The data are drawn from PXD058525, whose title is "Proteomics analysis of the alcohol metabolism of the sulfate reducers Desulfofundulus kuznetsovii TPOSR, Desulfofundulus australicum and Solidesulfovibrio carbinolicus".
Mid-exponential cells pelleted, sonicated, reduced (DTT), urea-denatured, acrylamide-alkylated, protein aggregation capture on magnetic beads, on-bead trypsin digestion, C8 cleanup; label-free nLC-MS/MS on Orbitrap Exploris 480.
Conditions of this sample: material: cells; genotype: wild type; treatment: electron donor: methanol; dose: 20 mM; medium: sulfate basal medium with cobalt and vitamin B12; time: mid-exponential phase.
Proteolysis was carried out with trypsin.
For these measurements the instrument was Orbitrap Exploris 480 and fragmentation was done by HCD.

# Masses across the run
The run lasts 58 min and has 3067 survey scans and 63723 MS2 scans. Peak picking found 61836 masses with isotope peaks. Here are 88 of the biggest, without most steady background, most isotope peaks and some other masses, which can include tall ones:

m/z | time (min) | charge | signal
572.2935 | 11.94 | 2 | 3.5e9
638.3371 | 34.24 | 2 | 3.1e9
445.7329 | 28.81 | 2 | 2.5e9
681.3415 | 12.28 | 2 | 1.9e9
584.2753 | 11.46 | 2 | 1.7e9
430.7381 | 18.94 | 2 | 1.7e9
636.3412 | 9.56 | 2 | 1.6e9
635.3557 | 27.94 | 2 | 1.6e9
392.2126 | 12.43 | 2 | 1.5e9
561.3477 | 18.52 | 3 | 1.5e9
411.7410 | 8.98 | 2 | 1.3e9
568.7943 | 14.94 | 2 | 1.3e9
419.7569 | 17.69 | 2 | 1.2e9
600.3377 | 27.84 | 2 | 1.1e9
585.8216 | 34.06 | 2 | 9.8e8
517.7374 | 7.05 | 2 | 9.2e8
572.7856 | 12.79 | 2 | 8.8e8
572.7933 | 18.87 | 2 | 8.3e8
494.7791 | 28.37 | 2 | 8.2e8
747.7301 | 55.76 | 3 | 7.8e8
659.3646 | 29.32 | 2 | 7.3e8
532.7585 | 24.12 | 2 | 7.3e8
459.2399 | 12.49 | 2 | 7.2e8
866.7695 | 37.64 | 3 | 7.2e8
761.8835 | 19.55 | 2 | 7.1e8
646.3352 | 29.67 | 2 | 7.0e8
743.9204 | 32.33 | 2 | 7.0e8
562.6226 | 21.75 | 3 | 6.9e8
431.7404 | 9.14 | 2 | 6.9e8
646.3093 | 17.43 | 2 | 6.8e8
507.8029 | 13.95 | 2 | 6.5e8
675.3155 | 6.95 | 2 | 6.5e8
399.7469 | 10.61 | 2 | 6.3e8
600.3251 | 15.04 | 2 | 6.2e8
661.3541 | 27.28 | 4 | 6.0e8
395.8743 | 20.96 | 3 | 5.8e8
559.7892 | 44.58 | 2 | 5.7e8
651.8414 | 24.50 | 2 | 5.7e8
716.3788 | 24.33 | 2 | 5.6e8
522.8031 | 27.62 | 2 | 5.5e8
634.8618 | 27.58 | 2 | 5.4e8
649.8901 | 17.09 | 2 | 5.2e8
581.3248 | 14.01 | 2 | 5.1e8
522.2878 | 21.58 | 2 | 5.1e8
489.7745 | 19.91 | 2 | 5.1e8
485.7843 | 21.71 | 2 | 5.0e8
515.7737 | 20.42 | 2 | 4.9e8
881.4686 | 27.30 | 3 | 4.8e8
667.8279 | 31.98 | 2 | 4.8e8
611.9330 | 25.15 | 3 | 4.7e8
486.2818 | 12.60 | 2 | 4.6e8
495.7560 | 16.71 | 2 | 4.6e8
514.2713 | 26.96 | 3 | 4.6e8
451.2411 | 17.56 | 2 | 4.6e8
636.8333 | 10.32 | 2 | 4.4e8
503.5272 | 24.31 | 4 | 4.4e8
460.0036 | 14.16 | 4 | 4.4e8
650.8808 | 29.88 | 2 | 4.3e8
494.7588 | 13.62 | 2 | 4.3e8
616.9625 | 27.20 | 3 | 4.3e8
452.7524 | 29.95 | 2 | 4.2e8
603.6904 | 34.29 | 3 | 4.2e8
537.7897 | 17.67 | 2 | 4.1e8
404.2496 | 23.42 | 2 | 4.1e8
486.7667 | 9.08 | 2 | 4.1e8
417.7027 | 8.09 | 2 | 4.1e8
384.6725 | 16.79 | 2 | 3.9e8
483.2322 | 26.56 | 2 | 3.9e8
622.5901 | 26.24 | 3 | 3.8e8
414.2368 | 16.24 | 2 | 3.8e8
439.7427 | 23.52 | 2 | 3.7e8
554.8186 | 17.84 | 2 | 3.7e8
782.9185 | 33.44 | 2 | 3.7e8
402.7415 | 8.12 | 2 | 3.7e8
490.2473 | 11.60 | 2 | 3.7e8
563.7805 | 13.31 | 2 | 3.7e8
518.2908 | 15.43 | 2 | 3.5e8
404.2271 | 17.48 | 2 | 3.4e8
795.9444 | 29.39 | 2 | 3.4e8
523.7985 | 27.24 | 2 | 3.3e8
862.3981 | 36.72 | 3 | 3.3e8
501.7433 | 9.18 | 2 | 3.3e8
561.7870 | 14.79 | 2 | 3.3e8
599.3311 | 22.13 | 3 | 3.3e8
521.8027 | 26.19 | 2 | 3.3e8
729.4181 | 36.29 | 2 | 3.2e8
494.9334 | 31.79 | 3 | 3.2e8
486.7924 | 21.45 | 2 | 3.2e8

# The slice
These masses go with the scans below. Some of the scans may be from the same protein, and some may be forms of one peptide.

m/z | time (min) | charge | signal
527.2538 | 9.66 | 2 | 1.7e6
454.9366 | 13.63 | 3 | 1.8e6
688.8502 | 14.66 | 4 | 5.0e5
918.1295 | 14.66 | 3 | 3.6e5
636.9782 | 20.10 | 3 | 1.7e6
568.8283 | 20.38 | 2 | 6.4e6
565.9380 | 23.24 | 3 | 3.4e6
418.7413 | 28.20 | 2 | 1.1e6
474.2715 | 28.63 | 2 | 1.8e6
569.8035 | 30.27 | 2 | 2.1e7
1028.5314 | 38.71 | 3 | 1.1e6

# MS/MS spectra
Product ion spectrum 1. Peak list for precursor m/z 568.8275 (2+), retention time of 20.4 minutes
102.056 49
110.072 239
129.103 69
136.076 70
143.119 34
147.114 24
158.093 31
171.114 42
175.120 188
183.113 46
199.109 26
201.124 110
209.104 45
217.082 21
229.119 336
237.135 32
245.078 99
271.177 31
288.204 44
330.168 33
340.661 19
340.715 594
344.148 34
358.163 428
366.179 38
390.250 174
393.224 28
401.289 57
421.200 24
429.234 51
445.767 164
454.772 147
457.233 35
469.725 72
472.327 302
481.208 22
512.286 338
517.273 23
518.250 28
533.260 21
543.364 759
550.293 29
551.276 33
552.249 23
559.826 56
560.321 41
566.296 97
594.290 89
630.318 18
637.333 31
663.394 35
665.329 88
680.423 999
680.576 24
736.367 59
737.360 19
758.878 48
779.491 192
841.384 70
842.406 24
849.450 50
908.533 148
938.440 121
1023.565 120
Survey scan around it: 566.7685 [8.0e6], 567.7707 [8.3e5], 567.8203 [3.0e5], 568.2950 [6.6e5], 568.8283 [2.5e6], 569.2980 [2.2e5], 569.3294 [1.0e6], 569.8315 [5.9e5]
Sequence: LDEVHAAILR
Confidence: 0.99
Peak assignments: {"102.06": "Imm-E", "110.07": "Imm-H", "158.09": "y1-NH3", "175.12": "y1", "201.12": "a2", "209.10": "int. HA", "217.08": "int. DE-CO", "229.12": "b2", "237.14": "int. VH", "245.08": "int. DE", "271.18": "y2-NH3", "288.20": "y2", "330.17": "a3", "340.72": "y6++", "344.15": "int. DEV", "358.16": "b3", "366.18": "int. EVH", "390.25": "y7++", "393.22": "int. HAAI", "401.29": "y3", "429.23": "a4", "445.77": "y8-H2O++", "454.77": "y8++", "457.23": "b4", "472.33": "y4", "481.21": "int. DEVH", "512.29": "y9++", "543.36": "y5", "559.83": "p-H2O++", "566.30": "a5", "594.29": "b5", "637.33": "a6", "663.39": "y6-NH3", "665.33": "b6", "680.42": "y6", "736.37": "b7", "779.49": "y7", "849.45": "b8", "908.53": "y8", "1023.57": "y9"}

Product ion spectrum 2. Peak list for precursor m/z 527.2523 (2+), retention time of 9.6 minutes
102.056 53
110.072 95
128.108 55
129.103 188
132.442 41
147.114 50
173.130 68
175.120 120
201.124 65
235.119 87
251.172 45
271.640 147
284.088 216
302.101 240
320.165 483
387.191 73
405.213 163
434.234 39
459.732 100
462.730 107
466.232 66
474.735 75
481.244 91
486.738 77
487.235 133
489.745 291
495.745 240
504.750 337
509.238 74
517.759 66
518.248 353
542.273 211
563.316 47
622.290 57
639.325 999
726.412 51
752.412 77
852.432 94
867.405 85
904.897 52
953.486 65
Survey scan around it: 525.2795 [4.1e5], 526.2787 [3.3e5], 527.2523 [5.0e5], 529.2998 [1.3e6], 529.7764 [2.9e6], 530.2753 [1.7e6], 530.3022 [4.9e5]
Sequence: EGDLPHTER
Confidence: 0.99
Peak assignments: {"102.06": "a1", "110.07": "Imm-H", "175.12": "y1", "235.12": "int. PH", "271.64": "y4++", "284.09": "b3-H2O", "302.10": "b3", "320.17": "y5++", "405.21": "y3", "462.73": "y8++", "518.25": "p-H2O++", "542.27": "y4", "639.33": "y5", "752.41": "y6"}

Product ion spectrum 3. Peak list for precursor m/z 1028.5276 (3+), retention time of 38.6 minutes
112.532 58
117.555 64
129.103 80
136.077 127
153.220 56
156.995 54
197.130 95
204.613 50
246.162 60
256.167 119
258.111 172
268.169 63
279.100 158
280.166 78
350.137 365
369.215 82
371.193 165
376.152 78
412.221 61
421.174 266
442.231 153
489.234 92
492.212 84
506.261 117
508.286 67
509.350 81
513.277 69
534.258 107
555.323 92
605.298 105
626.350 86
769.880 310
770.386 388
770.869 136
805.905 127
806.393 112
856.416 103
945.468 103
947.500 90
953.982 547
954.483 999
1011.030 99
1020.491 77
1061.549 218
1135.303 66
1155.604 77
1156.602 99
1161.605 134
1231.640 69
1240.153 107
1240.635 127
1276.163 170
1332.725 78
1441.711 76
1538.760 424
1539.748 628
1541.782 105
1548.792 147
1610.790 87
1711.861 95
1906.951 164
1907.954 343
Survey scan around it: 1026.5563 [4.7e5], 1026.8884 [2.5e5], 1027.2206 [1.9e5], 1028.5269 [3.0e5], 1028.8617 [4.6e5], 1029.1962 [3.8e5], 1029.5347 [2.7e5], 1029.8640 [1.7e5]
Sequence: YDAALAGTSLTLPVTAPGNDHAYYLYVAR
Confidence: 0.90
Peak assignments: {"136.08": "Imm-Y", "246.16": "y2", "256.17": "int. AAL", "258.11": "int. DAA", "279.10": "b2", "350.14": "b3", "369.22": "int. PVTA", "371.19": "int. DAAL", "421.17": "b4", "506.26": "a5", "508.29": "y4", "534.26": "b5", "605.30": "b6", "769.88": "y13++", "770.39": "y13++ isotope", "945.47": "b10-H2O", "947.50": "y7", "953.98": "y17++", "954.48": "y17++ isotope", "1155.60": "y9", "1156.60": "y9 isotope", "1231.64": "y23-NH3++", "1240.15": "y23++", "1441.71": "y12", "1538.76": "y13", "1906.95": "y17", "1907.95": "y17 isotope"}

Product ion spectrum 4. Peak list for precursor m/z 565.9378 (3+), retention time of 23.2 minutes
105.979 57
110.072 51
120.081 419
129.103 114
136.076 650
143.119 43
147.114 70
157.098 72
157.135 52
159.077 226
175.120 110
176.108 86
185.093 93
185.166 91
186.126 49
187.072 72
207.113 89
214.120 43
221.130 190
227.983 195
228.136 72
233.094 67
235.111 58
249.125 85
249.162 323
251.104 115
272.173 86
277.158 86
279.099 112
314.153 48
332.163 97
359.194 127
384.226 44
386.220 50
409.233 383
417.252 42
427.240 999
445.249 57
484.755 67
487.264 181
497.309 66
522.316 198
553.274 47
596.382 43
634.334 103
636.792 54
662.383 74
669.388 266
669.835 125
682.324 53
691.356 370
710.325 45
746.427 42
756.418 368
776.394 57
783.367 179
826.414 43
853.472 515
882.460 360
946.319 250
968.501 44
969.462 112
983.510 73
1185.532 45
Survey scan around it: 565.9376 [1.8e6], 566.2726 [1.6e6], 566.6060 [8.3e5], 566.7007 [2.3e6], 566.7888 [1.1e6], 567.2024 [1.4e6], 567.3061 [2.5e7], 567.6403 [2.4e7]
Sequence: YLFSSESVTEGHPDK
Confidence: 0.99
Peak assignments: {"110.07": "Imm-H", "120.08": "Imm-F", "129.10": "y1-H2O", "136.08": "Imm-Y", "147.11": "y1", "249.16": "a2", "277.16": "b2", "359.19": "y3", "553.27": "y5", "636.79": "y12++", "682.32": "y6", "710.33": "y13++", "783.37": "y7", "969.46": "y9", "1185.53": "y11"}
Likely also present: YDPSFLPHR, charge 2, m/z 566.29; its peaks: y1 175.12, b2 279.10, y3 409.23, y4 522.32, y5 669.39, y6 756.42, y7 853.47, y8 968.50

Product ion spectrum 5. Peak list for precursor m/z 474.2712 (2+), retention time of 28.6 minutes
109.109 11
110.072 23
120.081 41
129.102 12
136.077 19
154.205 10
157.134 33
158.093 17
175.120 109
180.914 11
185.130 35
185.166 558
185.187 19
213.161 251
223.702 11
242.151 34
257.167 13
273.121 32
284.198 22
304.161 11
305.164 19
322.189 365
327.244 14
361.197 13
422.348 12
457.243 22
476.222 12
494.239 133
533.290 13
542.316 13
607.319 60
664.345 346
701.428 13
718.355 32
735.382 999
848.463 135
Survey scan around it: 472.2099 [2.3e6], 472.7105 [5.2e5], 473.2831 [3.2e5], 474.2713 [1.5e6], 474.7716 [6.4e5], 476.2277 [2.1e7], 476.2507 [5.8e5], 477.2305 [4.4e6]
Sequence: VLAGLGDFR
Confidence: 0.99
Peak assignments: {"120.08": "Imm-F", "157.13": "int. LA-CO", "158.09": "y1-NH3", "175.12": "y1", "185.13": "int. LA", "185.17": "a2", "213.16": "b2", "242.15": "int. LAG", "284.20": "b3", "304.16": "y5++", "305.16": "y2-NH3", "322.19": "y2", "494.24": "y4", "607.32": "y5", "664.35": "y6", "718.36": "y7-NH3", "735.38": "y7", "848.46": "y8"}

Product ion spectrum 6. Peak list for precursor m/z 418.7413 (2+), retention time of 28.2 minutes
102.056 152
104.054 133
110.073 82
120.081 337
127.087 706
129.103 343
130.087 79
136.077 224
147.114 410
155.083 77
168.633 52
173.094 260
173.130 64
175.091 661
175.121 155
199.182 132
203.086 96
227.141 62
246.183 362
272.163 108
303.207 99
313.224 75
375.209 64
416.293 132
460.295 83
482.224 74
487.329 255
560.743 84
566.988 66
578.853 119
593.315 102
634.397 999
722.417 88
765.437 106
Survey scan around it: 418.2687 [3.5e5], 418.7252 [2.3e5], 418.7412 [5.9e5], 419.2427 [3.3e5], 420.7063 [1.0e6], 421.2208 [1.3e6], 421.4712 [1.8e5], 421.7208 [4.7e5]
Sequence: AMFALGVK
Confidence: 0.99
Peak assignments: {"104.05": "Imm-M", "120.08": "Imm-F", "129.10": "y1-H2O", "130.09": "y1-NH3", "147.11": "y1", "175.09": "a2", "203.09": "b2", "246.18": "y2", "303.21": "y3", "416.29": "y4", "487.33": "y5", "634.40": "y6", "765.44": "y7"}

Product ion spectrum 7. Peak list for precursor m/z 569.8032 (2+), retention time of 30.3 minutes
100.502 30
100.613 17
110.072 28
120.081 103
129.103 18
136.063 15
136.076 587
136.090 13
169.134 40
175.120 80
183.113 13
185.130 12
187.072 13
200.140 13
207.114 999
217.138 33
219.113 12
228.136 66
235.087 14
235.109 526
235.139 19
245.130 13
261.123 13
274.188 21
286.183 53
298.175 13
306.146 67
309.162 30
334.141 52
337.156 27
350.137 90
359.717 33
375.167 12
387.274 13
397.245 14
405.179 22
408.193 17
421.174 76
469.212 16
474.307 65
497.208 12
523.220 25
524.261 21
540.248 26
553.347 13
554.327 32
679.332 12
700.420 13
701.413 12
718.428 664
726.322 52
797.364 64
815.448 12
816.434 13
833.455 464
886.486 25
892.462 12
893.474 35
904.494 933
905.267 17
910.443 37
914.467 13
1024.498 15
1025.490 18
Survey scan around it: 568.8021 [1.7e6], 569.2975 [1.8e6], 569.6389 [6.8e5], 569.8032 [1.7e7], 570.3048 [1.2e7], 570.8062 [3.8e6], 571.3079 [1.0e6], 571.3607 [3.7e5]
Sequence: AYADFPSIVR
Confidence: 0.99
Peak assignments: {"120.08": "Imm-F", "136.08": "Imm-Y", "175.12": "y1", "187.07": "int. AD", "207.11": "a2", "235.11": "b2", "245.13": "int. FP", "274.19": "y2", "286.18": "y5++", "298.18": "int. PSI", "306.15": "b3", "334.14": "int. ADF", "350.14": "int. YAD", "359.72": "y6++", "387.27": "y3", "397.25": "int. PSIV", "421.17": "b4", "474.31": "y4", "497.21": "int. YADF", "553.35": "y5-H2O", "554.33": "y5-NH3", "700.42": "y6-H2O", "718.43": "y6", "815.45": "y7-H2O", "816.43": "y7-NH3", "833.46": "y7", "886.49": "y8-H2O", "904.49": "y8"}

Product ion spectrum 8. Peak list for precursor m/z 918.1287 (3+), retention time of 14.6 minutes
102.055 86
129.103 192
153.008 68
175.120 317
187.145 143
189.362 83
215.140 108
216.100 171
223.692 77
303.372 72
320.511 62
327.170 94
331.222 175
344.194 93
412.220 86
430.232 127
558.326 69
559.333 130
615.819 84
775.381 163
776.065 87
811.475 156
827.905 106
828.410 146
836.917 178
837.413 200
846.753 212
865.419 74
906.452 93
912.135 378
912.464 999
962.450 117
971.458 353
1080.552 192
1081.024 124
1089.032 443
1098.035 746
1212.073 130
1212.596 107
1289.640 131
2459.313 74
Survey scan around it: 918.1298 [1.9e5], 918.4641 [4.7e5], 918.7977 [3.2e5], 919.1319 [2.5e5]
Sequence: TLSQKPGVPGDGSSPDSSGRPADLDRR
Confidence: 0.90
Peak assignments: {"175.12": "y1", "187.15": "a2", "215.14": "b2", "216.10": "int. SQ", "331.22": "y2", "344.19": "int. SQK", "412.22": "b4-H2O", "430.23": "b4", "558.33": "b5", "559.33": "y4", "811.48": "b8", "827.91": "y16-H2O++", "828.41": "y16-H2O++ isotope", "836.92": "y16++", "837.41": "y16++ isotope", "846.75": "y25+++", "912.14": "p-H2O+++", "912.46": "p-NH3+++", "962.45": "y19-H2O++", "971.46": "y19++", "1089.03": "y22-H2O++", "1098.04": "y22++", "1212.60": "y11-NH3", "1289.64": "b26++"}

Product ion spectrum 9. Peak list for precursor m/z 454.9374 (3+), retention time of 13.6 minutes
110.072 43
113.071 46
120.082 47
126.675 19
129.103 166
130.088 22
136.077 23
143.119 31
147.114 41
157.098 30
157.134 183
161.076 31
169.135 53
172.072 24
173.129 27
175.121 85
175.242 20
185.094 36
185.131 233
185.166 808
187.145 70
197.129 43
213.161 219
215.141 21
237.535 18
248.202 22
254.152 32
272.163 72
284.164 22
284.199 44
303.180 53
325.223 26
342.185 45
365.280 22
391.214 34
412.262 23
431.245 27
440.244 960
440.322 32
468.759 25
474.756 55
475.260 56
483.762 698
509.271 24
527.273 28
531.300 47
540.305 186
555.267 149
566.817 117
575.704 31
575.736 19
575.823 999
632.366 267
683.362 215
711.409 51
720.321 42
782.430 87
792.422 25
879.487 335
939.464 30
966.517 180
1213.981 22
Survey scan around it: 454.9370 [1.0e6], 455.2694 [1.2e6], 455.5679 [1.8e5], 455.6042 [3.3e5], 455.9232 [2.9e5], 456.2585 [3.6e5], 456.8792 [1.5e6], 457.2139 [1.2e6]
Sequence: VIALSPVKDHQR
Confidence: 0.99
Peak assignments: {"110.07": "Imm-H", "157.10": "int. SP-CO", "157.13": "int. IA-CO", "169.14": "int. PV-CO", "175.12": "y1", "185.09": "int. SP", "185.13": "int. IA", "185.17": "a2", "197.13": "int. PV", "213.16": "b2", "254.15": "int. ALS-H2O", "272.16": "int. ALS", "284.16": "int. SPV", "284.20": "b3", "303.18": "y2", "325.22": "int. PVK", "342.19": "y5++", "431.25": "y7-H2O++", "440.24": "y3", "474.76": "y8-H2O++", "475.26": "y8-H2O++ isotope", "483.76": "y8++", "531.30": "y9-H2O++", "540.31": "y9++", "555.27": "y4", "566.82": "y10-H2O++", "575.82": "y10++", "632.37": "y11++", "683.36": "y5", "782.43": "y6", "879.49": "y7", "966.52": "y8"}

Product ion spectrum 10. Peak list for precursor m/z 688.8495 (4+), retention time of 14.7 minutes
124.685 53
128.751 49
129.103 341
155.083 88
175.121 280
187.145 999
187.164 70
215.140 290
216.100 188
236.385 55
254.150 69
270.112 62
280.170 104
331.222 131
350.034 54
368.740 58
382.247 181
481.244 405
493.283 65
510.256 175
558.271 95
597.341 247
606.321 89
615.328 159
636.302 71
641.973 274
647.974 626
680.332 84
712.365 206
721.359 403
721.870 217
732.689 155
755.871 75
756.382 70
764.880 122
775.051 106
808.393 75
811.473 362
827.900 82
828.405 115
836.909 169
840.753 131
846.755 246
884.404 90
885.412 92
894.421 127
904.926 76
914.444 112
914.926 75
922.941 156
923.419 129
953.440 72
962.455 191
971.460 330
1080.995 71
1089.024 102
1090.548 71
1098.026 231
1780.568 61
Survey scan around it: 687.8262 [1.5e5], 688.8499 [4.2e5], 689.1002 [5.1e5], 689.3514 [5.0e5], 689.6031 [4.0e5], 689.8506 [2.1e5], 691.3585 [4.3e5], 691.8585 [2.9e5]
Same neutral mass as scan 8, in a different charge state and at about the same time. Shared peaks include scan 8's b2, b8, y1, y2, y16++, y19++, y22++ and y25+++.
Sequence: TLSQKPGVPGDGSSPDSSGRPADLDRR
Confidence: 0.99
Peak assignments: {"155.08": "int. PG", "175.12": "y1", "187.15": "a2", "215.14": "b2", "216.10": "int. SQ", "254.15": "int. PGV", "270.11": "int. PGD", "280.17": "y4++", "331.22": "y2", "382.25": "int. KPGV", "481.24": "y13+++", "510.26": "y14+++", "558.27": "y16+++", "606.32": "y11-H2O++", "615.33": "y11++", "647.97": "y19+++", "712.37": "y13-H2O++", "721.36": "y13++", "755.87": "y14-H2O++", "764.88": "y14++", "775.05": "y23+++", "808.39": "y15++", "811.47": "b8", "827.90": "y16-H2O++", "828.41": "y16-NH3++", "836.91": "y16++", "846.76": "y25+++", "885.41": "y17-H2O++", "894.42": "y17++", "922.94": "y18++", "962.46": "y19-H2O++", "971.46": "y19++", "1089.02": "b23-NH3++", "1098.03": "y22++"}

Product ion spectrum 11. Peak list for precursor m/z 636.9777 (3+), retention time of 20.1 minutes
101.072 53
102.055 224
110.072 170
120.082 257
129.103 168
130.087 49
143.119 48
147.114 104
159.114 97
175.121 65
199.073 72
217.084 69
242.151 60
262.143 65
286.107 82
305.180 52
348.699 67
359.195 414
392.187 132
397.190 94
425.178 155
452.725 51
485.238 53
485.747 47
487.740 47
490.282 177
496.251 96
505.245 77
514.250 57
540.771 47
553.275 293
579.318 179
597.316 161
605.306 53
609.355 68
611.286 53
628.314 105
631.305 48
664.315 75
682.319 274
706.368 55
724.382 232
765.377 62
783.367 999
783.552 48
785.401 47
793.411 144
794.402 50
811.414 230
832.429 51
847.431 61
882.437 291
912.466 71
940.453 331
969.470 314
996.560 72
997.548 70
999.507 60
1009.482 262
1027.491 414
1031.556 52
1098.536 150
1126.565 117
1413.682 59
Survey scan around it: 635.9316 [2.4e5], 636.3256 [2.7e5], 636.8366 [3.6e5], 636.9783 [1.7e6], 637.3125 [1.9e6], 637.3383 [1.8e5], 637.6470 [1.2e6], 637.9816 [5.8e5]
Against scan 4, this peptide measures about 213.12 Da heavier. Recurring here: scan 4's y1, y3, y5, y6, y7 and y9. Shifted by that mass: scan 4's b2 to 490.28 (b4 here).
Sequence: GRYLFSSESVTEGHPDK
Confidence: 0.99
Peak assignments: {"102.06": "Imm-E", "110.07": "Imm-H", "120.08": "Imm-F", "129.10": "y1-H2O", "130.09": "y1-NH3", "147.11": "y1", "199.07": "int. SE-H2O", "217.08": "int. SE", "262.14": "y2", "359.20": "y3", "392.19": "y7++", "425.18": "int. TEGH", "485.24": "y9++", "490.28": "b4", "496.25": "y4", "505.25": "b9-H2O++", "514.25": "b9++", "553.28": "y5", "605.31": "b11-H2O++", "631.31": "p-NH3+++", "664.32": "y6-H2O", "682.32": "y6", "706.37": "b6-H2O", "724.38": "b6", "783.37": "y7", "793.41": "b7-H2O", "811.41": "b7", "882.44": "y8", "912.47": "a8", "940.45": "b8", "969.47": "y9", "1009.48": "b9-H2O", "1027.49": "b9", "1126.57": "b10", "1413.68": "b13"}

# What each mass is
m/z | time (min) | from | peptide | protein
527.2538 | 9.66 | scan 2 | EGDLPHTER | Daunorubicin biosynthesis sensory transduction protein DnrJ (A0A4P6HNX6)
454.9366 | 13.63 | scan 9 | VIALSPVKDHQR | Tat pathway signal protein (A0A4P6HN31)
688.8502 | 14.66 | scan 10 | TLSQKPGVPGDGSSPDSSGRPADLDRR | Tat pathway signal protein (A0A4P6HN31)
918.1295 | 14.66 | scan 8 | TLSQKPGVPGDGSSPDSSGRPADLDRR | Tat pathway signal protein (A0A4P6HN31)
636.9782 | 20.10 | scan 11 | GRYLFSSESVTEGHPDK | metK
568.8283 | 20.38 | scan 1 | LDEVHAAILR | Daunorubicin biosynthesis sensory transduction protein DnrJ (A0A4P6HNX6)
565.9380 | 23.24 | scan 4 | YLFSSESVTEGHPDK | metK
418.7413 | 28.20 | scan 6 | AMFALGVK | Tat pathway signal protein (A0A4P6HN31)
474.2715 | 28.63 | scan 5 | VLAGLGDFR | Tat pathway signal protein (A0A4P6HN31)
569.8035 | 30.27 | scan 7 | AYADFPSIVR | metK
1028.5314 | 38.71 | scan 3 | YDAALAGTSLTLPVTAPGNDHAYYLYVAR | Daunorubicin biosynthesis sensory transduction protein DnrJ (A0A4P6HNX6)

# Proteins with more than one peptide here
- Scans 1, 2 and 3: 3 peptides of Daunorubicin biosynthesis sensory transduction protein DnrJ (C3Y92_16655, A0A4P6HNX6, Solidesulfovibrio carbinolicus). These scans cover residues 231-240, 260-288 and 327-335 of its 373 residues.
- Scans 4, 7 and 11: 3 peptides of S-adenosylmethionine synthase (metK, A0A4P6HGM5, Solidesulfovibrio carbinolicus). These scans cover residues 6-22 and 65-74 of its 389 residues.
- Scans 5, 6, 8, 9 and 10: 4 peptides of Tat pathway signal protein (C3Y92_12675, A0A4P6HN31, Solidesulfovibrio carbinolicus). These scans cover residues 2-28, 65-73, 94-101 and 219-230 of its 353 residues.